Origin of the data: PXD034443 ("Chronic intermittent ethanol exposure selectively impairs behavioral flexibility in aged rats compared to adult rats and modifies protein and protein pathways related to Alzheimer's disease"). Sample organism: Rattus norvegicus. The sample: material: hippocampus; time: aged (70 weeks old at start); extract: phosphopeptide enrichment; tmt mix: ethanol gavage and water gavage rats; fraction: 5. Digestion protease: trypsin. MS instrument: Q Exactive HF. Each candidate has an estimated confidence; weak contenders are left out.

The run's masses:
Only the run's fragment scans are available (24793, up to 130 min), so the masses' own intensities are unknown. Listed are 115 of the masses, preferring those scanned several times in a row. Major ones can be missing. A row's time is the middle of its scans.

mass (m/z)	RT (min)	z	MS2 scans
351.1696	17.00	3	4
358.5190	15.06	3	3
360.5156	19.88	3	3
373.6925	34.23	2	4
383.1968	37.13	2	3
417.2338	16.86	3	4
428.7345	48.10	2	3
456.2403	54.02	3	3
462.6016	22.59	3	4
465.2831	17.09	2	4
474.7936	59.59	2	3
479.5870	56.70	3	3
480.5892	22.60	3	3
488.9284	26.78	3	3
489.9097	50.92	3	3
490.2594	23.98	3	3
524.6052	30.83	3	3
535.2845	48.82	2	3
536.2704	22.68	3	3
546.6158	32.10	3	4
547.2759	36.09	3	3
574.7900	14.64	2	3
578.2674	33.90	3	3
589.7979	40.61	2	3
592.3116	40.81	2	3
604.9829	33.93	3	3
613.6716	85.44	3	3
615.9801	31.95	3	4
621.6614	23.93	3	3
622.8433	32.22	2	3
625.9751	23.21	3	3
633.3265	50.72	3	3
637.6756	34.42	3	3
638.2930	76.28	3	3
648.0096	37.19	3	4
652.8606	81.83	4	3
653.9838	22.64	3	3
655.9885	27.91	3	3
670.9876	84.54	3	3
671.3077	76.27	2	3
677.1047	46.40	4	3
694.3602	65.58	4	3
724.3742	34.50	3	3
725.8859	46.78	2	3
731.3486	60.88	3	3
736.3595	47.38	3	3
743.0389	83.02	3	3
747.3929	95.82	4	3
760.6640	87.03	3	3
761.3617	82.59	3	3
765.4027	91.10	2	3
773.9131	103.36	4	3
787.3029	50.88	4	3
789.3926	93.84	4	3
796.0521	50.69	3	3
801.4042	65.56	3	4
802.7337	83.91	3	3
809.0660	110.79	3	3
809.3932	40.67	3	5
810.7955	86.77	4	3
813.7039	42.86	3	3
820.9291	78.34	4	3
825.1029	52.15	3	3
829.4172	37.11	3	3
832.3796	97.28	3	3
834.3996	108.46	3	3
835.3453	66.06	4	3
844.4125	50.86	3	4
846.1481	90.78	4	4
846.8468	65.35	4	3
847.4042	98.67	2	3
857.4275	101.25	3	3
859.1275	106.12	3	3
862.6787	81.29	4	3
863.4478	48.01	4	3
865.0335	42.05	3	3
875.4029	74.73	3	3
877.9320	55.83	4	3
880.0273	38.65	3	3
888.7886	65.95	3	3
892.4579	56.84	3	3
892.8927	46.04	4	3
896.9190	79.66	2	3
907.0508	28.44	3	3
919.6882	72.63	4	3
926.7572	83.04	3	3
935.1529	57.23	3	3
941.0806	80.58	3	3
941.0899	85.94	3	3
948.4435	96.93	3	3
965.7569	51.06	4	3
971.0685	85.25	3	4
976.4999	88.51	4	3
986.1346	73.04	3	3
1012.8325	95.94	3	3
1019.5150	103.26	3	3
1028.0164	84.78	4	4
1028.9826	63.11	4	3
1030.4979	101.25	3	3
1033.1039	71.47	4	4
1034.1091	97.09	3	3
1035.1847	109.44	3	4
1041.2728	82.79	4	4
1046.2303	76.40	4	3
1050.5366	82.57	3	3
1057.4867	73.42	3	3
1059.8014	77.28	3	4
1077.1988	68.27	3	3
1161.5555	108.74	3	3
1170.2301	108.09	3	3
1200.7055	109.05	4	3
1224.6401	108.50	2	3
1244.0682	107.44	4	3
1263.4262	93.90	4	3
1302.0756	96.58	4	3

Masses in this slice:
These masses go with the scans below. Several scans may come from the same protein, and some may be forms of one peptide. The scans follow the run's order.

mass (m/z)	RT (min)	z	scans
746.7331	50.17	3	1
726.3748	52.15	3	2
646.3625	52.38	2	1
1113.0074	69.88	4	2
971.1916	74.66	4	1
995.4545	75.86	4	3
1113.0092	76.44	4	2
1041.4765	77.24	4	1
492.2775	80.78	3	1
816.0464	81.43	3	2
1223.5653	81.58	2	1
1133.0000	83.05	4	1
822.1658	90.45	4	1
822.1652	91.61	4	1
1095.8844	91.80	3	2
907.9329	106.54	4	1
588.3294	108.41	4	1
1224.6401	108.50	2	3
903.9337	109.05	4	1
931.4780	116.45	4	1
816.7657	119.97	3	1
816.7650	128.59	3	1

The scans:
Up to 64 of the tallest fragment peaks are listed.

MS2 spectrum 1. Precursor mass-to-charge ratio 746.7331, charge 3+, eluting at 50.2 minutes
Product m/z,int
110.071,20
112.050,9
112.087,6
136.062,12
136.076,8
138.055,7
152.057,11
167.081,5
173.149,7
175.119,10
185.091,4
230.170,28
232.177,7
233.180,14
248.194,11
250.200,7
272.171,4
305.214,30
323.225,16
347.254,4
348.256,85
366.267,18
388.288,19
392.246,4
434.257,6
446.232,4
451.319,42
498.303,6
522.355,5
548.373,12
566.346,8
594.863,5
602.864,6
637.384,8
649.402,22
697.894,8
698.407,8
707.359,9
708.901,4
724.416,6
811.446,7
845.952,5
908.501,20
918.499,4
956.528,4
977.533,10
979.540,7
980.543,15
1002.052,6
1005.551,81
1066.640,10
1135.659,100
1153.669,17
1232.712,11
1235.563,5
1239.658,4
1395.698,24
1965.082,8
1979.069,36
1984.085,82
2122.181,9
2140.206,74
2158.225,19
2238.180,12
Candidate sequences:
* [+304.2071]-EK[+304.2071]EAS[+79.9663]PPSSADK[+304.2071] [0.99]
Ion assignments:
* 305.214 = cleaved tag
* 434.257 = b1
* 451.319 = y1
* 498.303 = b3^2+
* 566.346 = y2
* 637.384 = y3
* 708.901 = b8-H3PO4^2+
* 724.416 = y4
* 811.446 = y5
* 908.501 = y6
* 1005.551 = y7
* 1066.640 = b4
* 1135.659 = b5-H3PO4
* 1232.712 = b6-H3PO4
* 2238.180 = precursor

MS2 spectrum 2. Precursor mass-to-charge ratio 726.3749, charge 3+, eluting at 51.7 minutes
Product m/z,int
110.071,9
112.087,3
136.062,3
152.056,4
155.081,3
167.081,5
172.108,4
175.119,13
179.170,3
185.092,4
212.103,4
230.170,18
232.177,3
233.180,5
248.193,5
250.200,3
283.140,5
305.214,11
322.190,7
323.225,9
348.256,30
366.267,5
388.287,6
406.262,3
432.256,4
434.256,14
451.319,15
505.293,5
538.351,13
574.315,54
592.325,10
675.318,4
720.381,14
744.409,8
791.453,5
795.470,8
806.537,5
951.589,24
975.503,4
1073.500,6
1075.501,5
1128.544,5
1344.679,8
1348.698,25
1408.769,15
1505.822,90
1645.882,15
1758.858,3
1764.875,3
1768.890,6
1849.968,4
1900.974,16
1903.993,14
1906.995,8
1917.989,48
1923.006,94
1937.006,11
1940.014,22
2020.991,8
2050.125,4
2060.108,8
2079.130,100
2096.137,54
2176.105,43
Candidate sequences:
* [+304.2071]-EAS[+79.9663]PPSSADK[+304.2071]SGLSR [0.60]
* [+304.2071]-EASPPSS[+79.9663]ADK[+304.2071]SGLSR [0.20]
* [+304.2071]-EASPPS[+79.9663]SADK[+304.2071]SGLSR [0.20]
Ion assignments, assuming the first:
* 112.087 = imm R-NH3
* 175.119 = y1
* 305.214 = cleaved tag
* 406.262 = a1
* 432.256 = y4
* 434.256 = b1
* 505.293 = b2
* 574.315 = b3-H3PO4
* 744.409 = y12-H2O^2+
* 951.589 = y6
* 1128.544 = b9-H3PO4
* 1408.769 = y11
* 1505.822 = y12
* 1645.882 = y14-H3PO4

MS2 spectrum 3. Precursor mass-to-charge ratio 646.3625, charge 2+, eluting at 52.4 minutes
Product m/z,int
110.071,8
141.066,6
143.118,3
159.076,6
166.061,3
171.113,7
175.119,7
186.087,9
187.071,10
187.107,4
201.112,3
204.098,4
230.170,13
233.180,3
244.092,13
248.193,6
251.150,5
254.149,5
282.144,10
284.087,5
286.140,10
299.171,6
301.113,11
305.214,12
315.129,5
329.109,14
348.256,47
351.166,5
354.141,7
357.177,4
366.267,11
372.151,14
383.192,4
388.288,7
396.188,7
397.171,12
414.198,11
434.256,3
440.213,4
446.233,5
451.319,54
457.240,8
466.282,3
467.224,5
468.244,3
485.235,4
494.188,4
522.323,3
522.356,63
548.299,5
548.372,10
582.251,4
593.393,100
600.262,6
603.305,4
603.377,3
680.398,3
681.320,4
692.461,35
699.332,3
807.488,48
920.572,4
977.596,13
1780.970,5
Candidate sequences:
* ADQGLDVAAK[+304.2071] [0.99]
Ion assignments:
* 143.118 = internal GL-CO
* 159.076 = a2
* 171.113 = internal GL
* 186.087 = internal QG
* 187.071 = b2
* 244.092 = internal DQ
* 286.140 = internal GLD
* 299.171 = internal QGL
* 301.113 = internal DQG
* 305.214 = cleaved tag
* 315.129 = b3
* 354.141 = b4-H2O
* 357.177 = internal DVAA
* 372.151 = b4
* 414.198 = internal DQGL
* 451.319 = y1
* 457.240 = a5
* 467.224 = b5-H2O
* 485.235 = b5
* 522.356 = y2
* 582.251 = b6-H2O
* 593.393 = y3
* 600.262 = b6
* 681.320 = b7-H2O
* 692.461 = y4
* 699.332 = b7
* 807.488 = y5
* 920.572 = y6
* 977.596 = y7

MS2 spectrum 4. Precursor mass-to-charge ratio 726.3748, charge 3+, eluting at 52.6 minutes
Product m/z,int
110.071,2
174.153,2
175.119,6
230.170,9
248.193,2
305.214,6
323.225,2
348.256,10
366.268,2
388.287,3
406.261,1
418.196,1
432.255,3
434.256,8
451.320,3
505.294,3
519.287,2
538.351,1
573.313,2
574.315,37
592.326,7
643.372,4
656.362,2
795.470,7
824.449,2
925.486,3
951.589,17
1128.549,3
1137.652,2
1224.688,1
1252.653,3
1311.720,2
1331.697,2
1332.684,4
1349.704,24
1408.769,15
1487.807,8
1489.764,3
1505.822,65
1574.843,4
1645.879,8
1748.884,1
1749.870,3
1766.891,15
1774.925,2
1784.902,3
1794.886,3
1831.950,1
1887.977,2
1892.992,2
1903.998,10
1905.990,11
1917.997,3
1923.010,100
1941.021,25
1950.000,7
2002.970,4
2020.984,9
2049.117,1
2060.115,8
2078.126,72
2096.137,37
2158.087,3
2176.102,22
Candidate sequences:
* [+304.2071]-EAS[+79.9663]PPSSADK[+304.2071]SGLSR [0.99]
Ion assignments:
* 175.119 = y1
* 305.214 = cleaved tag
* 406.261 = a1
* 432.255 = y4
* 434.256 = b1
* 505.294 = b2
* 519.287 = y5
* 574.315 = b3-H3PO4
* 656.362 = y10^2+
* 824.449 = b11-H3PO4^2+
* 951.589 = y6
* 1128.549 = b9-H3PO4
* 1137.652 = y8
* 1224.688 = y9
* 1311.720 = y10
* 1408.769 = y11
* 1487.807 = y12-H2O
* 1505.822 = y12
* 1574.843 = y13-H3PO4
* 1645.879 = y14-H3PO4

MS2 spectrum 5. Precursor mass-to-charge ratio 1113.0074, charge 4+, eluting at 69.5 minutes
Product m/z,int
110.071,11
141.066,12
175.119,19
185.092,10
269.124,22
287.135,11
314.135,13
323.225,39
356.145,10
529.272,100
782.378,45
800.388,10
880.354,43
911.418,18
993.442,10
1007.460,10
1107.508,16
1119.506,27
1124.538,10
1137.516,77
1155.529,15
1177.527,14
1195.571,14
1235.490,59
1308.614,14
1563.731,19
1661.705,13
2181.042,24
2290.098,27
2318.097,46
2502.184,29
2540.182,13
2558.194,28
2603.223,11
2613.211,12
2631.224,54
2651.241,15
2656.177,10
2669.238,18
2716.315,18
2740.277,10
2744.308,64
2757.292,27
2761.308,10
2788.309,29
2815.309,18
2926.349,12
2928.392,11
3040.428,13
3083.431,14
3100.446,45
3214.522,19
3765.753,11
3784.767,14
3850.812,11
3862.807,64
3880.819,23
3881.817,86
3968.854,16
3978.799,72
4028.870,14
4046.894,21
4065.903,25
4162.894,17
Candidate sequences:
* [+304.2071]-ASQPSPPAHEAGYSTLAQSYTSDHPSELPEEPSS[+79.9663]PQER [0.50]
* [+304.2071]-ASQPSPPAHEAGYSTLAQSYTSDHPSELPEEPS[+79.9663]SPQER [0.10]
* something unlisted [0.40]
Ion assignments, assuming the first:
* 110.071 = imm H
* 175.119 = y1
* 287.135 = y2-NH3
* 314.135 = internal PSE
* 356.145 = internal PEE
* 529.272 = y4
* 782.378 = y7-H3PO4
* 880.354 = y7
* 911.418 = y8-H3PO4
* 1137.516 = y10-H3PO4
* 1235.490 = y10
* 1563.731 = y14-H3PO4
* 1661.705 = y14
* 2651.241 = b23
* 2788.309 = b24
* 3083.431 = b27-H2O
* 3214.522 = b28

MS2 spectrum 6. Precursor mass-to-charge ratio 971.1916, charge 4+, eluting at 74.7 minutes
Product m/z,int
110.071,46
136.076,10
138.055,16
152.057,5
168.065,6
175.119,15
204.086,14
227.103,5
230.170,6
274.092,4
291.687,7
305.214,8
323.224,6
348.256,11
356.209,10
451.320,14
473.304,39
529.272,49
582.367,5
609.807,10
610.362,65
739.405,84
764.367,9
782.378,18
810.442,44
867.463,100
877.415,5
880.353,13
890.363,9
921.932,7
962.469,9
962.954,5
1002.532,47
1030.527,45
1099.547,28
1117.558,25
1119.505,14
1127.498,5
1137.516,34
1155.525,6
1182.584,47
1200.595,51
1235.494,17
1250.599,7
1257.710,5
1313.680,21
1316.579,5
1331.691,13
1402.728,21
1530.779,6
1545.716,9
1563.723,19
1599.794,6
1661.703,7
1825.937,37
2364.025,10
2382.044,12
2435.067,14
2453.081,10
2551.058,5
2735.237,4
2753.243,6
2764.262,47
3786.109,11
Candidate sequences:
* [+304.2071]-PAHEAGYSTLAQSYTSDHPSELPEEPSS[+79.9663]PQER [0.85]
* [+304.2071]-PAHEAGYSTLAQSYTSDHPSELPEEPS[+79.9663]SPQER [0.15]
Ion assignments, assuming the first:
* 110.071 = imm H
* 136.076 = imm Y
* 175.119 = y1
* 227.103 = internal PE
* 305.214 = cleaved tag
* 473.304 = b2
* 529.272 = y4
* 582.367 = a3
* 609.807 = b9^2+
* 610.362 = b3
* 739.405 = b4
* 782.378 = y7-H3PO4
* 810.442 = b5
* 867.463 = b6
* 880.353 = y7
* 1002.532 = a7
* 1030.527 = b7
* 1099.547 = b8-H2O
* 1117.558 = b8
* 1127.498 = y20-H3PO4^2+
* 1137.516 = y10-H3PO4
* 1200.595 = b9-H2O
* 1235.494 = y10
* 1250.599 = y11-H3PO4
* 1313.680 = b10-H2O
* 1331.691 = b10
* 1402.728 = b11
* 1530.779 = b12
* 1563.723 = y14-H3PO4
* 1599.794 = b13-H2O
* 1661.703 = y14
* 2382.044 = y21-H3PO4
* 2453.081 = y22-H3PO4
* 2551.058 = y22

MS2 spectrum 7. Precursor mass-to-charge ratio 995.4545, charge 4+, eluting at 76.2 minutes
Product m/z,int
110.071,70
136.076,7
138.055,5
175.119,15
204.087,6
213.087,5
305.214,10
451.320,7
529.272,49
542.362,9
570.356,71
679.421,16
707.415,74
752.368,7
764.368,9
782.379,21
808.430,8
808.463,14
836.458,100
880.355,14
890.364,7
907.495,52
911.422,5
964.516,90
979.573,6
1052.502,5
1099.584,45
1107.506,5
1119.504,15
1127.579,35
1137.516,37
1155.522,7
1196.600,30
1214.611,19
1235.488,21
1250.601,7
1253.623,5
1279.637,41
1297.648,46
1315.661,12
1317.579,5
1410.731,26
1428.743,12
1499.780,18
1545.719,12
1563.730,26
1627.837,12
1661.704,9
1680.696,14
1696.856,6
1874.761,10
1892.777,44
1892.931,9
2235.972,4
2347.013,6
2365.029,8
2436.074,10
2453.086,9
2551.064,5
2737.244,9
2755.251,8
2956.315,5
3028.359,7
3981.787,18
Against scan 6, the neutral mass is about 97.05 Da heavier. Recurring here: scan 6's y1, y4, y7, y10, y14 and y22. Moved by the same mass: that scan's b2 to 570.356 (b3 here), b3 to 707.415 (b4 here), b4 to 836.458 (b5 here), b5 to 907.495 (b6 here), b6 to 964.516 (b7 here).
Candidate sequences:
* [+304.2071]-PPAHEAGYSTLAQSYTSDHPSELPEEPSS[+79.9663]PQER [0.85]
* [+304.2071]-PPAHEAGYSTLAQSYTSDHPSELPEEPS[+79.9663]SPQER [0.15]
Ion assignments, assuming the first:
* 110.071 = imm H
* 136.076 = imm Y
* 175.119 = y1
* 305.214 = cleaved tag
* 529.272 = y4
* 542.362 = a3
* 570.356 = b3
* 679.421 = a4
* 707.415 = b4
* 782.379 = y7-H3PO4
* 808.463 = a5
* 836.458 = b5
* 880.355 = y7
* 907.495 = b6
* 911.422 = y8-H3PO4
* 964.516 = b7
* 1099.584 = a8
* 1127.579 = b8
* 1137.516 = y10-H3PO4
* 1196.600 = b9-H2O
* 1214.611 = b9
* 1235.488 = y10
* 1250.601 = y11-H3PO4
* 1297.648 = b10-H2O
* 1315.661 = b10
* 1410.731 = b11-H2O
* 1428.743 = b11
* 1499.780 = b12
* 1563.730 = y14-H3PO4
* 1627.837 = b13
* 1661.704 = y14
* 1696.856 = b14-H2O
* 2453.086 = y22-H3PO4
* 2551.064 = y22

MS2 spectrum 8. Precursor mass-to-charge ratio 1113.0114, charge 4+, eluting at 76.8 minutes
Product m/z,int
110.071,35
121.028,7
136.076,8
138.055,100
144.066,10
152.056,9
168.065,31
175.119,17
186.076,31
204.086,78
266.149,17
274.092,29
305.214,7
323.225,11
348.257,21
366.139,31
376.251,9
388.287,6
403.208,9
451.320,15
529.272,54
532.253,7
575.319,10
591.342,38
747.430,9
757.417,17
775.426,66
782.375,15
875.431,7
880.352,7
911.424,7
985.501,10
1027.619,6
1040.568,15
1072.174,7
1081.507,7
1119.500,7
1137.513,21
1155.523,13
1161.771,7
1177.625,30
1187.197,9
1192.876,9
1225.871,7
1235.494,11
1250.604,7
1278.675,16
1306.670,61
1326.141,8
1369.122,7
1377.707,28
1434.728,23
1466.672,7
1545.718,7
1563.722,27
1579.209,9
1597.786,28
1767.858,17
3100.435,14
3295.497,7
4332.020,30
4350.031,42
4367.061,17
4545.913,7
Against scan 7, this peptide measures about 470.23 Da heavier. Recurring here: scan 7's y1, y4, y7 and y10. Shifted by that mass: scan 7's b3 to 1040.568 (b8 here), b4 to 1177.625 (b9 here), b5 to 1306.670 (b10 here), b6 to 1377.707 (b11 here), b7 to 1434.728 (b12 here).
Candidate sequences:
* [+304.2071]-ASQPSPPAHEAGYSTLAQSYTSDHPSELPEEPSS[+79.9663]PQER [0.80]
* [+304.2071]-ASQPSPPAHEAGYSTLAQSYTSDHPSELPEEPS[+79.9663]SPQER [0.20]
Ion assignments, assuming the first:
* 110.071 = imm H
* 136.076 = imm Y
* 175.119 = y1
* 266.149 = internal PPA
* 305.214 = cleaved tag
* 348.257 = a1
* 376.251 = b1
* 403.208 = internal PPAH
* 529.272 = y4
* 532.253 = internal PPAHE
* 591.342 = b3
* 747.430 = a5
* 757.417 = b5-H2O
* 775.426 = b5
* 782.375 = y7-H3PO4
* 880.352 = y7
* 911.424 = y8-H3PO4
* 985.501 = b17^2+
* 1040.568 = b8
* 1072.174 = b28^3+
* 1137.513 = y10-H3PO4
* 1177.625 = b9
* 1235.494 = y10
* 1250.604 = y11-H3PO4
* 1278.675 = a10
* 1306.670 = b10
* 1326.141 = b23^2+
* 1377.707 = b11
* 1434.728 = b12
* 1466.672 = y13-H3PO4
* 1563.722 = y14-H3PO4
* 1597.786 = b13
* 1767.858 = b15-H2O

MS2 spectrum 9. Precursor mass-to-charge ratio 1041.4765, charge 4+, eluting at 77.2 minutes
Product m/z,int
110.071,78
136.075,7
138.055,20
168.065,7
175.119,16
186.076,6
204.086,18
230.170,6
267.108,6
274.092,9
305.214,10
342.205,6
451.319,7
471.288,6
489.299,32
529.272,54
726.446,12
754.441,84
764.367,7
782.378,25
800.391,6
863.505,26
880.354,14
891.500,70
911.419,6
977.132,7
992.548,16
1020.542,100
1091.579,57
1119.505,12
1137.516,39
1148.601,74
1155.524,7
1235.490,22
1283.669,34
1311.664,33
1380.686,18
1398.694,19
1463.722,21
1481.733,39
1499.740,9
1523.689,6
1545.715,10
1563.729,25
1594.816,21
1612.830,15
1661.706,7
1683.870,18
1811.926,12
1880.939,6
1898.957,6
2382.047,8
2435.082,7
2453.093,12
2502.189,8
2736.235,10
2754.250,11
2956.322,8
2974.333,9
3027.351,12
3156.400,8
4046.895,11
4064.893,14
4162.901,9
Relative to scan 7, this peptide measures about 184.09 Da heavier. Shared peaks include scan 7's y1, y4, y7, y10 and y14. Shifted by that mass: scan 7's b3 to 754.441 (b5 here), b4 to 891.500 (b6 here), b5 to 1020.542 (b7 here), b6 to 1091.579 (b8 here), b7 to 1148.601 (b9 here).
Candidate sequences:
* [+304.2071]-PSPPAHEAGYSTLAQSYTSDHPSELPEEPSS[+79.9663]PQER [0.85]
* [+304.2071]-PSPPAHEAGYSTLAQSYTSDHPSELPEEPS[+79.9663]SPQER [0.10]
Ion assignments, assuming the first:
* 110.071 = imm H
* 136.075 = imm Y
* 175.119 = y1
* 267.108 = internal HE
* 305.214 = cleaved tag
* 471.288 = b2-H2O
* 489.299 = b2
* 529.272 = y4
* 726.446 = a5
* 754.441 = b5
* 782.378 = y7-H3PO4
* 863.505 = a6
* 880.354 = y7
* 891.500 = b6
* 911.419 = y8-H3PO4
* 992.548 = a7
* 1020.542 = b7
* 1091.579 = b8
* 1137.516 = y10-H3PO4
* 1148.601 = b9
* 1235.490 = y10
* 1283.669 = a10
* 1311.664 = b10
* 1380.686 = b11-H2O
* 1398.694 = b11
* 1481.733 = b12-H2O
* 1499.740 = b12
* 1563.729 = y14-H3PO4
* 1594.816 = b13-H2O
* 1612.830 = b13
* 1661.706 = y14
* 1683.870 = b14
* 1811.926 = b15
* 1880.939 = b16-H2O
* 1898.957 = b16
* 2382.047 = y21-H3PO4
* 2453.093 = y22-H3PO4
* 2502.189 = b21
* 2754.250 = y25-H3PO4
* 2974.333 = y27-H3PO4
* 4162.901 = precursor

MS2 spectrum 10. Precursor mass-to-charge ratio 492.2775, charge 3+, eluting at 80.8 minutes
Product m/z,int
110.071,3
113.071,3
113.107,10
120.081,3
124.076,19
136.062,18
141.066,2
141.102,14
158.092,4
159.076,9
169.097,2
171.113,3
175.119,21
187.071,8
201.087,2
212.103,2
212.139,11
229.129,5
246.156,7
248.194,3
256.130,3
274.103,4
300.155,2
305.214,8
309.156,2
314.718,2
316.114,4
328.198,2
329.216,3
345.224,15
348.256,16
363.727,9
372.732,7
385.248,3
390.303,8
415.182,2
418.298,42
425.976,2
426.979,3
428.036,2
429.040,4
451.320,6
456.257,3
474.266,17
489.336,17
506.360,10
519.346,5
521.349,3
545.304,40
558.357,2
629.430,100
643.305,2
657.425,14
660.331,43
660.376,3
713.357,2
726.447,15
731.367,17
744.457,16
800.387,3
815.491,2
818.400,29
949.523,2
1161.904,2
Candidate sequences:
* [+304.2071]-LAS[-18.0106]VSADAEVAR [0.90]
Ion assignments:
* 113.071 = internal AS[-18.0106]-CO
* 141.066 = internal AS[-18.0106]
* 141.102 = internal S[-18.0106]V-CO
* 158.092 = y1-NH3
* 159.076 = internal SA
* 169.097 = internal S[-18.0106]V
* 171.113 = internal VA
* 175.119 = y1
* 187.071 = internal AD
* 201.087 = internal AE
* 229.129 = y2-NH3
* 246.156 = y2
* 256.130 = internal S[-18.0106]VS
* 274.103 = internal SAD
* 300.155 = internal AEV
* 305.214 = cleaved tag
* 316.114 = internal DAE
* 328.198 = y3-NH3
* 345.224 = y3
* 390.303 = a1
* 415.182 = internal DAEV
* 418.298 = b1
* 456.257 = y4-H2O
* 474.266 = y4
* 489.336 = b2
* 545.304 = y5
* 558.357 = b3
* 629.430 = a4
* 643.305 = y6-NH3
* 657.425 = b4
* 660.331 = y6
* 713.357 = y7-H2O
* 726.447 = b5-H2O
* 731.367 = y7
* 744.457 = b5
* 800.387 = y8-H2O
* 815.491 = b6
* 818.400 = y8

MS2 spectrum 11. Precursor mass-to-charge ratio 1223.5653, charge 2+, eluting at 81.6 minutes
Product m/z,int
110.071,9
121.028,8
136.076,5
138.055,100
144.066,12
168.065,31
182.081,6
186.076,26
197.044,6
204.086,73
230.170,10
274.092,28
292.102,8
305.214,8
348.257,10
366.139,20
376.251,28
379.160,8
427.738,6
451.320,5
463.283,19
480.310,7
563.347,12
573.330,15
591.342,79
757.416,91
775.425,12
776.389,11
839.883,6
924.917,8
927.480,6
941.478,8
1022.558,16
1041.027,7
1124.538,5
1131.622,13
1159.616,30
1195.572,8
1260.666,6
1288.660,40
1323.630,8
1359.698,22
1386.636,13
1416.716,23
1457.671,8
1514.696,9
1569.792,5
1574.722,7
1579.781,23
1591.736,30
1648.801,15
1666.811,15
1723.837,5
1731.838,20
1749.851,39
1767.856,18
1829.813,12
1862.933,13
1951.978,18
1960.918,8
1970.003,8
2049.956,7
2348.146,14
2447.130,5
Candidate sequences:
* [+304.2071]-ASQPS[+79.9663]PPAHEAGYSTLAQSY [0.99]
Ion assignments:
* 110.071 = imm H
* 136.076 = imm Y
* 182.081 = y1
* 305.214 = cleaved tag
* 348.257 = a1
* 376.251 = b1
* 379.160 = y3-H2O
* 463.283 = b2
* 563.347 = a3
* 573.330 = b3-H2O
* 591.342 = b3
* 757.416 = b5-H3PO4
* 924.917 = b15-NH3^2+
* 1022.558 = b8-H3PO4
* 1159.616 = b9-H3PO4
* 1288.660 = b10-H3PO4
* 1359.698 = b11-H3PO4
* 1386.636 = b10
* 1416.716 = b12-H3PO4
* 1457.671 = b11
* 1514.696 = b12
* 1574.722 = y15-NH3
* 1579.781 = b13-H3PO4
* 1591.736 = y15
* 1666.811 = b14-H3PO4
* 1767.856 = b15-H3PO4
* 1951.978 = b17-H3PO4
* 1960.918 = b16-H2O
* 2049.956 = b17

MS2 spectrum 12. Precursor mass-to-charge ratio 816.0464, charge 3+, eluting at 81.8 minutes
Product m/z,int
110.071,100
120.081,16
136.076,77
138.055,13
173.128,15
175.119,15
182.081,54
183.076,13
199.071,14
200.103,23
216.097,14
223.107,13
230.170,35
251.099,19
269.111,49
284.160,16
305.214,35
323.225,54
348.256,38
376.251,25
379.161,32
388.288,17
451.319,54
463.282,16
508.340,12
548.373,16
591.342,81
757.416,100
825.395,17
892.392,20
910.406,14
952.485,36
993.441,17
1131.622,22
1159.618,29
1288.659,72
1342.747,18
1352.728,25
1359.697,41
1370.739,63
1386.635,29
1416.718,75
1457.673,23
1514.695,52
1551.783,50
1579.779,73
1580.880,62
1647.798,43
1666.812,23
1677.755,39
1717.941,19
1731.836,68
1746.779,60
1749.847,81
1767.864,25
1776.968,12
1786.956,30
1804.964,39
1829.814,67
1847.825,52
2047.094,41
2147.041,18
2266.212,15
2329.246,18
The same neutral mass as scan 11, at another charge and at about the same time. The peaks in common include scan 11's b1, b2, b3, b10, b11, b12 and y1.
Candidate sequences:
* [+304.2071]-ASQPS[+79.9663]PPAHEAGYSTLAQSY [0.99]
Ion assignments:
* 110.071 = imm H
* 136.076 = imm Y
* 182.081 = y1
* 200.103 = internal AQ
* 216.097 = internal SQ
* 269.111 = y2
* 305.214 = cleaved tag
* 348.256 = a1
* 376.251 = b1
* 379.161 = y3-H2O
* 463.282 = b2
* 591.342 = b3
* 757.416 = b5-H3PO4
* 1159.618 = b9-H3PO4
* 1288.659 = b10-H3PO4
* 1359.697 = b11-H3PO4
* 1386.635 = b10
* 1416.718 = b12-H3PO4
* 1457.673 = b11
* 1514.695 = b12
* 1579.779 = b13-H3PO4
* 1666.812 = b14-H3PO4
* 1677.755 = b13
* 1746.779 = b14-H2O
* 1767.864 = b15-H3PO4
* 1847.825 = b15-H2O

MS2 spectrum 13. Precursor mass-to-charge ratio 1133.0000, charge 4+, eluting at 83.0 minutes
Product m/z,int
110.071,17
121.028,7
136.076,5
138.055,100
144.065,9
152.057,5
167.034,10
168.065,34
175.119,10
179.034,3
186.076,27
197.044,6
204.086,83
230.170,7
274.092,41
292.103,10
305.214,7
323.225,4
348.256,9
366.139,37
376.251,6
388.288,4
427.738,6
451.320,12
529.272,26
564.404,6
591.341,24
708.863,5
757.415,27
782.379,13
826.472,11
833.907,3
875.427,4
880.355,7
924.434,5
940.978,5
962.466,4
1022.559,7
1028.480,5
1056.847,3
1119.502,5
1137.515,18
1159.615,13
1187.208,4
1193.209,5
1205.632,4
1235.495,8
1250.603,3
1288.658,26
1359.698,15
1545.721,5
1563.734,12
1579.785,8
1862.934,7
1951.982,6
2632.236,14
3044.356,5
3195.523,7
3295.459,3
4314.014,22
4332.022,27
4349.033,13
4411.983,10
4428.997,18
Compared with scan 9, the neutral mass is about 366.09 Da heavier. The peaks in common include that scan's y1, y4, y7 and y10.
Candidate sequences:
* [+304.2071]-ASQPS[+79.9663]PPAHEAGYSTLAQSYTSDHPSELPEEPSS[+79.9663]PQER [0.75]
* [+304.2071]-ASQPS[+79.9663]PPAHEAGYSTLAQSYTSDHPSELPEEPS[+79.9663]SPQER [0.15]
Ion assignments, assuming the first:
* 110.071 = imm H
* 136.076 = imm Y
* 175.119 = y1
* 305.214 = cleaved tag
* 348.256 = a1
* 376.251 = b1
* 529.272 = y4
* 591.341 = b3
* 708.863 = b12-H3PO4^2+
* 757.415 = b5-H3PO4
* 782.379 = y7-H3PO4
* 833.907 = b14-H3PO4^2+
* 880.355 = y7
* 940.978 = b16-H3PO4^2+
* 1022.559 = b8-H3PO4
* 1137.515 = y10-H3PO4
* 1159.615 = b9-H3PO4
* 1235.495 = y10
* 1250.603 = y11-H3PO4
* 1288.658 = b10-H3PO4
* 1359.698 = b11-H3PO4
* 1563.734 = y14-H3PO4
* 1579.785 = b13-H3PO4
* 1951.982 = b17-H3PO4

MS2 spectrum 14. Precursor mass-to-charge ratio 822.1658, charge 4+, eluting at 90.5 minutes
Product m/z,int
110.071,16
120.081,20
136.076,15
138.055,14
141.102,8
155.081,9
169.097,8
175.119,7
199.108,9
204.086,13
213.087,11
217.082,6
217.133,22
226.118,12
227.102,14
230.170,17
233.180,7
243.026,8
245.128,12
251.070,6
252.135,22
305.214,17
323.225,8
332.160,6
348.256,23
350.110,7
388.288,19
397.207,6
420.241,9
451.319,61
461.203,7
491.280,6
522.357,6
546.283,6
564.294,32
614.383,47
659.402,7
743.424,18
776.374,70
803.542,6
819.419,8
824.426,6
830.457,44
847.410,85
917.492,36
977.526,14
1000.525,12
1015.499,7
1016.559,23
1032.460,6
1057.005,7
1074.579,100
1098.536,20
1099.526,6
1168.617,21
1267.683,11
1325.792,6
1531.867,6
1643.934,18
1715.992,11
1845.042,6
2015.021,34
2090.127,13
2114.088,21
Candidate sequences:
* [+304.2071]-DGSPDAPAT[+79.9663]PEK[+304.2071]EEVPFSEYK[+304.2071] [0.99]
Ion assignments:
* 120.081 = imm F
* 136.076 = imm Y
* 141.102 = internal AP-CO
* 169.097 = internal AP
* 199.108 = internal PE-CO
* 213.087 = internal PD
* 217.082 = internal SE
* 217.133 = internal PF-CO
* 227.102 = internal PE
* 245.128 = internal PF
* 305.214 = cleaved tag
* 332.160 = internal PFS
* 350.110 = internal PAT[+79.9663]
* 420.241 = b1
* 451.319 = y1
* 461.203 = internal PFSE
* 546.283 = b3-H2O
* 564.294 = b3
* 614.383 = y2
* 659.402 = internal PEK[+304.2071]
* 743.424 = y3
* 776.374 = b5
* 819.419 = a6
* 830.457 = y4
* 847.410 = b6
* 917.492 = internal PEK[+304.2071]EE
* 977.526 = y5
* 1015.499 = b8
* 1016.559 = internal PEK[+304.2071]EEV
* 1057.005 = b14^2+
* 1074.579 = y6
* 1098.536 = b9-H3PO4
* 2015.021 = b14-H3PO4
* 2090.127 = y12
* 2114.088 = b15-H3PO4

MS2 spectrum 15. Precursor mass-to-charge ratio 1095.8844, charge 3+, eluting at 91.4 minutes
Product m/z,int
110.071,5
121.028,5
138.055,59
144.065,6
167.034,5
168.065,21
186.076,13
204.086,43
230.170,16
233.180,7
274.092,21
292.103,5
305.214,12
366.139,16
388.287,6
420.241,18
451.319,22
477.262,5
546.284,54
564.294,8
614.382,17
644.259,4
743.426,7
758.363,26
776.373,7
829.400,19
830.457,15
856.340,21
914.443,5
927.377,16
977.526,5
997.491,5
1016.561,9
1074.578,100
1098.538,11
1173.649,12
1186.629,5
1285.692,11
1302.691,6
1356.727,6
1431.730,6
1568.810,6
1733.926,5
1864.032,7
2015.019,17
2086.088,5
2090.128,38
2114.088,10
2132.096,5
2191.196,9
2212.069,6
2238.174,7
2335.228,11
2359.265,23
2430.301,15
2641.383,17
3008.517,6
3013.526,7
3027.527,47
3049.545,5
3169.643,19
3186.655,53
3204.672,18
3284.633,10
The same neutral mass as scan 14, in a different charge state. A modification may sit on another residue here, which would move the fragments between the two sites. Recurring here: scan 14's b1, y1, y2, y3, y4, y5, y6 and y12.
Candidate sequences:
* [+304.2071]-DGS[+79.9663]PDAPATPEK[+304.2071]EEVPFSEYK[+304.2071] [0.99]
Ion assignments:
* 305.214 = cleaved tag
* 420.241 = b1
* 451.319 = y1
* 477.262 = b2
* 546.284 = b3-H3PO4
* 614.382 = y2
* 644.259 = b3
* 743.426 = y3
* 758.363 = b5-H3PO4
* 829.400 = b6-H3PO4
* 830.457 = y4
* 856.340 = b5
* 927.377 = b6
* 977.526 = y5
* 997.491 = b8-H3PO4
* 1016.561 = internal PEK[+304.2071]EEV
* 1074.578 = y6
* 1098.538 = b9-H3PO4
* 1173.649 = y7
* 1302.691 = y8
* 1431.730 = y9
* 1864.032 = y10
* 2015.019 = b14-H3PO4
* 2090.128 = y12
* 2114.088 = b15-H3PO4
* 2212.069 = b15
* 2359.265 = y15
* 2430.301 = y16

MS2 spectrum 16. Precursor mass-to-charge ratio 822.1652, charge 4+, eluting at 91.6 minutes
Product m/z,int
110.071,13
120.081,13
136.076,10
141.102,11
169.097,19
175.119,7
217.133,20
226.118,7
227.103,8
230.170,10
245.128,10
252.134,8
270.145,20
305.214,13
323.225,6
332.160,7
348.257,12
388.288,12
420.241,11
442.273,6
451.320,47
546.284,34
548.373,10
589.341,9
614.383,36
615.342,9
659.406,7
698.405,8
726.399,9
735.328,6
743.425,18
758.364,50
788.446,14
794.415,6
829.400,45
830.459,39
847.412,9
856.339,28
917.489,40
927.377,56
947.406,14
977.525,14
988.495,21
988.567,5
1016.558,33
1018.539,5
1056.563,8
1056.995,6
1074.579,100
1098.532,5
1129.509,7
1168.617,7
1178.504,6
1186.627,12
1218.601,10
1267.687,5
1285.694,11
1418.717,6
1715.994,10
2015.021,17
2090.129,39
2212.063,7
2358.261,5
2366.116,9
Same neutral mass as scan 15, in a different charge state and at about the same time. The peaks in common include that scan's b15, y1, y2, y3, y4, y5, y6 and y12.
Candidate sequences:
* [+304.2071]-DGS[+79.9663]PDAPATPEK[+304.2071]EEVPFSEYK[+304.2071] [0.99]
Ion assignments:
* 120.081 = imm F
* 136.076 = imm Y
* 141.102 = internal AP-CO
* 169.097 = internal AP
* 217.133 = internal PF-CO
* 227.103 = internal PE
* 245.128 = internal PF
* 252.134 = internal PAT-H2O
* 270.145 = internal PAT
* 305.214 = cleaved tag
* 332.160 = internal PFS
* 420.241 = b1
* 451.320 = y1
* 546.284 = b3-H3PO4
* 614.383 = y2
* 659.406 = internal PEK[+304.2071]
* 726.399 = y3-NH3
* 743.425 = y3
* 758.364 = b5-H3PO4
* 788.446 = internal PEK[+304.2071]E
* 829.400 = b6-H3PO4
* 830.459 = y4
* 856.339 = b5
* 917.489 = internal PEK[+304.2071]EE
* 927.377 = b6
* 977.525 = y5
* 1016.558 = internal PEK[+304.2071]EEV
* 1056.563 = y6-H2O
* 1056.995 = b14^2+
* 1074.579 = y6
* 1098.532 = b9-H3PO4
* 1178.504 = b9-H2O
* 2015.021 = b14-H3PO4
* 2090.129 = y12
* 2212.063 = b15

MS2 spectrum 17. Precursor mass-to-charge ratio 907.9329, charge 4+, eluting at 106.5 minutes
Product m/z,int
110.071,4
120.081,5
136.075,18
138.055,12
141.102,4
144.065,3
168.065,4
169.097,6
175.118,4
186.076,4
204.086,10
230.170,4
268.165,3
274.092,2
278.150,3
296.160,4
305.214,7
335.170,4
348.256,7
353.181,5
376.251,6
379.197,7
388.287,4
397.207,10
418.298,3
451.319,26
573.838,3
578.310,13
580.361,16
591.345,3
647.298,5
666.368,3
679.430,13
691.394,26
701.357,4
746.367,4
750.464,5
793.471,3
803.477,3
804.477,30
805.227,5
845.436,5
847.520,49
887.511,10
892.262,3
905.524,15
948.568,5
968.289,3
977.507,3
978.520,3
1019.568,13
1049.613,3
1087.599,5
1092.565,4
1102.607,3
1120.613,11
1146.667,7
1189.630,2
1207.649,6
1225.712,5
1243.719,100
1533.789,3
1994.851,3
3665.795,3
Candidate sequences:
* [+304.2071]-ASDILTNTSGS[+79.9663]M[+15.9949]DEGDDYLPPTTPAVEK[+304.2071] [0.85]
* [+304.2071]-ASDILTNTSGSM[+15.9949]DEGDDY[+79.9663]LPPTTPAVEK[+304.2071] [0.10]
Ion assignments, assuming the first:
* 136.075 = imm Y
* 141.102 = internal PA-CO
* 169.097 = internal PA
* 268.165 = internal PAV
* 278.150 = internal PPT-H2O
* 296.160 = internal PPT
* 305.214 = cleaved tag
* 348.256 = a1
* 376.251 = b1
* 397.207 = internal PPTT
* 451.319 = y1
* 573.838 = y8^2+
* 578.310 = b3
* 580.361 = y2
* 679.430 = y3
* 691.394 = b4
* 750.464 = y4
* 804.477 = b5
* 847.520 = y5
* 887.511 = b6-H2O
* 905.524 = b6
* 948.568 = y6
* 1019.568 = b7
* 1049.613 = y7
* 1102.607 = b8-H2O
* 1120.613 = b8
* 1146.667 = y8
* 1189.630 = b9-H2O
* 1207.649 = b9
* 1225.712 = y9-H2O
* 1243.719 = y9

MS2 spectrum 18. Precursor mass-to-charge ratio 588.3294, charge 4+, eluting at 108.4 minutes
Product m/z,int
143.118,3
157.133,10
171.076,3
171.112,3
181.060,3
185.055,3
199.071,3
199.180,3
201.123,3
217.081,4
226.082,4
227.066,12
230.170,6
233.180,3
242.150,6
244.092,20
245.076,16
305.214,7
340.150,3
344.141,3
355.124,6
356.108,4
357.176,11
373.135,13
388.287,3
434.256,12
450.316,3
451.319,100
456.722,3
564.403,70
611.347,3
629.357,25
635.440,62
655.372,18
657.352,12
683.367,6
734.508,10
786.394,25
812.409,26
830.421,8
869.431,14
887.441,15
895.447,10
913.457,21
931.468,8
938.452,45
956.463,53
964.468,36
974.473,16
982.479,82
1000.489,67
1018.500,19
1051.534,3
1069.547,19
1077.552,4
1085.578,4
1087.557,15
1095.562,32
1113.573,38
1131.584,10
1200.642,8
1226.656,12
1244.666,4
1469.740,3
Candidate sequences:
* [+304.2071]-ETS[-18.0106]PETSLIQDEVALK[+304.2071] [0.50]
* [+304.2071]-ET[-18.0106]SPETSLIQDEVALK[+304.2071] [0.40]
* something unlisted [0.10]
Ion assignments, assuming the first:
* 143.118 = internal VA-CO
* 171.076 = internal TS[-18.0106]
* 171.112 = internal VA
* 201.123 = internal SL
* 217.081 = internal DE-CO
* 227.066 = internal DE-H2O
* 242.150 = internal IQ
* 244.092 = internal QD
* 245.076 = internal DE
* 305.214 = cleaved tag
* 355.124 = internal QDE-H2O
* 357.176 = internal IQD
* 373.135 = internal QDE
* 434.256 = b1
* 451.319 = y1
* 564.403 = y2
* 635.440 = y3
* 683.367 = b4-H2O
* 734.508 = y4
* 812.409 = b5-H2O
* 830.421 = b5
* 913.457 = b6-H2O
* 931.468 = b6
* 1000.489 = b7-H2O
* 1018.500 = b7
* 1113.573 = b8-H2O
* 1131.584 = b8
* 1226.656 = b9-H2O
* 1244.666 = b9
* 1469.740 = b11-H2O

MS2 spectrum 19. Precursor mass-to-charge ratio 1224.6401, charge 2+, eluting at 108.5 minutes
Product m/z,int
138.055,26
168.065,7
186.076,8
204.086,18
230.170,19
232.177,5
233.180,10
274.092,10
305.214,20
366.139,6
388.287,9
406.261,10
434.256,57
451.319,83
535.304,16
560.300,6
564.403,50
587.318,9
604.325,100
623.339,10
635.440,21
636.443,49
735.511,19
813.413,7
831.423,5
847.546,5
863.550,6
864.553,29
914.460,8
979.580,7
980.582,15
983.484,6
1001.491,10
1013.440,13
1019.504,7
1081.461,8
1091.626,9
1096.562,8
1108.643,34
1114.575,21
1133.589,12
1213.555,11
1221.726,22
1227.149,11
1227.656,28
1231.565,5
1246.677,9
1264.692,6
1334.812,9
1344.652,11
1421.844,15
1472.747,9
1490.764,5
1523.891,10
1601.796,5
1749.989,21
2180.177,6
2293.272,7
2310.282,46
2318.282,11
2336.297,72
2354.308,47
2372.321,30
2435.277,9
Candidate sequences:
* [+304.2071]-ETS[+79.9663]PETSLIQDEVALK[+304.2071] [0.85]
* something unlisted [0.15]
Ion assignments:
* 305.214 = cleaved tag
* 406.261 = a1
* 434.256 = b1
* 451.319 = y1
* 535.304 = b2
* 564.403 = y2
* 604.325 = b3-H3PO4
* 635.440 = y3
* 863.550 = y5

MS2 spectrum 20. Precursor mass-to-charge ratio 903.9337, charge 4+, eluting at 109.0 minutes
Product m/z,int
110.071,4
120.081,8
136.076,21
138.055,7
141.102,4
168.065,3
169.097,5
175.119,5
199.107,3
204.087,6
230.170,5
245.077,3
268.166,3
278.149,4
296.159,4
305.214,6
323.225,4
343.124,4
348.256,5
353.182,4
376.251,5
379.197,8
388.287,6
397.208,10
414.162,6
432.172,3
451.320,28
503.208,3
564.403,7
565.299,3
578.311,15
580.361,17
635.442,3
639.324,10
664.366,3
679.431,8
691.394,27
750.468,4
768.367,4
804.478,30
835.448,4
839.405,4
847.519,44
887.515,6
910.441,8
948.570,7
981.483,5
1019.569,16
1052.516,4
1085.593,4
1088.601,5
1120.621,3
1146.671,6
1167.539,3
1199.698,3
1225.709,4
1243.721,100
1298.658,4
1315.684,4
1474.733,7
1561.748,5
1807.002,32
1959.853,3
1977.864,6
Candidate sequences:
* [+304.2071]-ASDILTNTS[+79.9663]GSMDEGDDYLPPTTPAVEK[+304.2071] [0.40]
* [+304.2071]-ASDILTNTSGS[+79.9663]MDEGDDYLPPTTPAVEK[+304.2071] [0.40]
* [+304.2071]-ASDILTNTSGSMDEGDDY[+79.9663]LPPTTPAVEK[+304.2071] [0.15]
Ion assignments, assuming the first:
* 136.076 = imm Y
* 141.102 = internal PA-CO
* 169.097 = internal PA
* 199.107 = internal PT
* 245.077 = internal DE
* 268.166 = internal PAV
* 278.149 = internal PPT-H2O
* 296.159 = internal PPT
* 305.214 = cleaved tag
* 348.256 = a1
* 376.251 = b1
* 397.208 = internal PPTT
* 451.320 = y1
* 565.299 = internal PPTTPA
* 578.311 = b3
* 580.361 = y2
* 679.431 = y3
* 691.394 = b4
* 750.468 = y4
* 804.478 = b5
* 847.519 = y5
* 887.515 = b6-H2O
* 948.570 = y6
* 1019.569 = b7
* 1120.621 = b8
* 1146.671 = y8
* 1225.709 = y9-H2O
* 1243.721 = y9

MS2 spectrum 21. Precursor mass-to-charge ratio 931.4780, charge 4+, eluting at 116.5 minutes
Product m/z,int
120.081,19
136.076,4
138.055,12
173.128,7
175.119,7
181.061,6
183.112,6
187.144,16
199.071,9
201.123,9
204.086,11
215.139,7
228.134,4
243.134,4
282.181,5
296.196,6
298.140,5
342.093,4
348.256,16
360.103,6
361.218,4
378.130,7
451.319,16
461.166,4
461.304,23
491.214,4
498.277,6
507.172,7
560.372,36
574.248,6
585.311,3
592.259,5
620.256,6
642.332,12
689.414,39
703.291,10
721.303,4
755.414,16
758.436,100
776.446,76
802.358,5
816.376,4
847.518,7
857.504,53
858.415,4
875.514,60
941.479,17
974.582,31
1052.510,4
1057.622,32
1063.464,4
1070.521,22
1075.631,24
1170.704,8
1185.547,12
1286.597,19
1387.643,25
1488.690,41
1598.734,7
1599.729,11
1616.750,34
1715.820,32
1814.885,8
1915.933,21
Candidate sequences:
* [+304.2071]-GVVESVVTIEDDFITVVQTTTDEGELGSHSVR [0.99]
Ion assignments:
* 120.081 = imm F
* 173.128 = internal VT-CO
* 175.119 = y1
* 183.112 = internal VT-H2O
* 187.144 = internal TI-CO
* 201.123 = internal VT
* 215.139 = internal TI
* 228.134 = internal VQ
* 243.134 = internal IE
* 342.093 = internal EDD-H2O
* 360.103 = internal EDD
* 361.218 = y3
* 378.130 = internal DDF
* 461.304 = b2
* 491.214 = internal DDFI
* 498.277 = y4
* 507.172 = internal EDDF
* 560.372 = b3
* 585.311 = y5
* 642.332 = y6
* 689.414 = b4
* 755.414 = y7
* 758.436 = b5-H2O
* 776.446 = b5
* 847.518 = a6
* 857.504 = b6-H2O
* 858.415 = y16^2+
* 875.514 = b6
* 941.479 = y9
* 974.582 = b7
* 1052.510 = y10-H2O
* 1057.622 = b8-H2O
* 1070.521 = y10
* 1075.631 = b8
* 1170.704 = b9-H2O
* 1185.547 = y11
* 1286.597 = y12
* 1387.643 = y13
* 1488.690 = y14
* 1598.734 = y15-H2O
* 1599.729 = y15-NH3
* 1616.750 = y15
* 1715.820 = y16
* 1814.885 = y17
* 1915.933 = y18

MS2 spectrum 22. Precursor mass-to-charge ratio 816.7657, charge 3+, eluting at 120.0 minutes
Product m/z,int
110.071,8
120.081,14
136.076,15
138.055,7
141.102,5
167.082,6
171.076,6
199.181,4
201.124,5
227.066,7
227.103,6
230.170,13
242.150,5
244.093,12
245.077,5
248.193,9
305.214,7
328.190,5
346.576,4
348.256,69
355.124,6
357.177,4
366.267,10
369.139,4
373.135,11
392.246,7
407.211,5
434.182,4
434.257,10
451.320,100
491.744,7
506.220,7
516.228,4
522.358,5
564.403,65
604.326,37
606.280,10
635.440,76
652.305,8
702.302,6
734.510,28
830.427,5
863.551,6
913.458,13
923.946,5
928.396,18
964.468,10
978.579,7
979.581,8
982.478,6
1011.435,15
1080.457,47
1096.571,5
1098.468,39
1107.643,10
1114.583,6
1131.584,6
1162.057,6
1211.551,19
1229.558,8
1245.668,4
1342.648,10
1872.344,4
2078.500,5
Same neutral mass as scan 19, in a different charge state, but 11 min later. Shared peaks include that scan's b1, y1, y2, y3 and y5.
Candidate sequences:
* [+304.2071]-ETS[+79.9663]PETSLIQDEVALK[+304.2071] [0.75]
* [+304.2071]-ET[+79.9663]SPETSLIQDEVALK[+304.2071] [0.20]
Ion assignments, assuming the first:
* 201.124 = internal SL
* 227.066 = internal DE-H2O
* 227.103 = internal PE
* 242.150 = internal IQ
* 244.093 = internal QD
* 245.077 = internal DE
* 305.214 = cleaved tag
* 355.124 = internal QDE-H2O
* 357.177 = internal IQD
* 373.135 = internal QDE
* 434.257 = b1
* 451.320 = y1
* 564.403 = y2
* 604.326 = b3-H3PO4
* 635.440 = y3
* 702.302 = b3
* 734.510 = y4
* 830.427 = b5-H3PO4
* 863.551 = y5
* 928.396 = b5
* 978.579 = y6
* 979.581 = y6 M+1
* 1011.435 = b6-H2O
* 1098.468 = b7-H2O
* 1131.584 = b8-H3PO4
* 1211.551 = b8-H2O
* 1229.558 = b8
* 1342.648 = b9

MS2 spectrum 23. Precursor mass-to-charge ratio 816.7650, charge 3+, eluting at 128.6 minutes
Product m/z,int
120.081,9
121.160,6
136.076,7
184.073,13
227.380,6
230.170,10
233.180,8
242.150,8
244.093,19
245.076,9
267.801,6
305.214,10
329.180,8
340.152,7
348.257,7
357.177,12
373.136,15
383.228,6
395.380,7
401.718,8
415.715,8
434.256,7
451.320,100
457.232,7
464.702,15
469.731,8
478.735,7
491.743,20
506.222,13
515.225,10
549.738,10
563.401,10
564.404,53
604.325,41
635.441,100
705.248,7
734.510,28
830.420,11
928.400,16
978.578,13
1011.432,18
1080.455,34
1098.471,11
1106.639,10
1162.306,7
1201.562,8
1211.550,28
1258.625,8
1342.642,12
The same neutral mass as scan 19, in a different charge state, but 20 min later. Recurring here: scan 19's b1, y1, y2 and y3.
Candidate sequences:
* [+304.2071]-ETS[+79.9663]PETSLIQDEVALK[+304.2071] [0.85]
* [+304.2071]-ET[+79.9663]SPETSLIQDEVALK[+304.2071] [0.15]
Ion assignments, assuming the first:
* 242.150 = internal IQ
* 244.093 = internal QD
* 245.076 = internal DE
* 305.214 = cleaved tag
* 357.177 = internal IQD
* 373.136 = internal QDE
* 434.256 = b1
* 451.320 = y1
* 564.404 = y2
* 604.325 = b3-H3PO4
* 635.441 = y3
* 734.510 = y4
* 830.420 = b5-H3PO4
* 928.400 = b5
* 978.578 = y6
* 1011.432 = b6-H2O
* 1098.471 = b7-H2O
* 1106.639 = y7
* 1211.550 = b8-H2O
* 1342.642 = b9

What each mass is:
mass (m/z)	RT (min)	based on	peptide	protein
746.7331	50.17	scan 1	[+304.2071]-EK[+304.2071]EAS[+79.9663]PPSSADK[+304.2071]	Map2
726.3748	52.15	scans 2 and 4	[+304.2071]-EAS[+79.9663]PPSSADK[+304.2071]SGLSR	Map2
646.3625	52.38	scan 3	ADQGLDVAAK[+304.2071]	Map2
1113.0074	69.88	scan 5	[+304.2071]-ASQPSPPAHEAGYSTLAQSYTSDHPSELPEEPSS[+79.9663]PQER (uncertain)	Map2, if the peptide is right
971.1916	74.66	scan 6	[+304.2071]-PAHEAGYSTLAQSYTSDHPSELPEEPSS[+79.9663]PQER (site uncertain)	Map2
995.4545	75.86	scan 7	[+304.2071]-PPAHEAGYSTLAQSYTSDHPSELPEEPSS[+79.9663]PQER (site uncertain)	Map2
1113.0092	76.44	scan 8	[+304.2071]-ASQPSPPAHEAGYSTLAQSYTSDHPSELPEEPSS[+79.9663]PQER (site uncertain)	Map2
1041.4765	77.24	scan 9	[+304.2071]-PSPPAHEAGYSTLAQSYTSDHPSELPEEPSS[+79.9663]PQER (site uncertain)	Map2
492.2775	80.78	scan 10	[+304.2071]-LAS[-18.0106]VSADAEVAR	Map2
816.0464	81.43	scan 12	[+304.2071]-ASQPS[+79.9663]PPAHEAGYSTLAQSY	Map2
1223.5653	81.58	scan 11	[+304.2071]-ASQPS[+79.9663]PPAHEAGYSTLAQSY	Map2
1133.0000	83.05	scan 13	[+304.2071]-ASQPS[+79.9663]PPAHEAGYSTLAQSYTSDHPSELPEEPSS[+79.9663]PQER (site uncertain)	Map2
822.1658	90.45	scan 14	[+304.2071]-DGSPDAPAT[+79.9663]PEK[+304.2071]EEVPFSEYK[+304.2071]	Map2
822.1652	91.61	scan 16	[+304.2071]-DGS[+79.9663]PDAPATPEK[+304.2071]EEVPFSEYK[+304.2071]	Map2
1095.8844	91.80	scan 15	[+304.2071]-DGS[+79.9663]PDAPATPEK[+304.2071]EEVPFSEYK[+304.2071]	Map2
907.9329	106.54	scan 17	[+304.2071]-ASDILTNTSGS[+79.9663]M[+15.9949]DEGDDYLPPTTPAVEK[+304.2071] (site uncertain)	Map2
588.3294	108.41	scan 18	[+304.2071]-ETS[-18.0106]PETSLIQDEVALK[+304.2071] (site uncertain)	Map2
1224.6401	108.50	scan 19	[+304.2071]-ETS[+79.9663]PETSLIQDEVALK[+304.2071]	Map2
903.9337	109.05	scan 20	[+304.2071]-ASDILTNTS[+79.9663]GSMDEGDDYLPPTTPAVEK[+304.2071] (site uncertain)	Map2
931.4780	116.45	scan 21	[+304.2071]-GVVESVVTIEDDFITVVQTTTDEGELGSHSVR	Map2
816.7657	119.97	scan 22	[+304.2071]-ETS[+79.9663]PETSLIQDEVALK[+304.2071] (site uncertain)	Map2
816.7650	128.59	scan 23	[+304.2071]-ETS[+79.9663]PETSLIQDEVALK[+304.2071] (site uncertain)	Map2

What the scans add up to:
- Scans 1, 2, 3, 4, 6, 7, 8, 9, 10, 11, 12, 13, 14, 15, 16, 17, 18, 19, 20, 21, 22 and 23: 13 peptides of Microtubule-associated protein 2 (Map2, P15146). These scans cover residues 624-661, 731-758, 823-834, 935-951, 1037-1046, 1160-1175, 1286-1317 and 1351-1371 of its 1861 residues. Scan 5 may belong here too.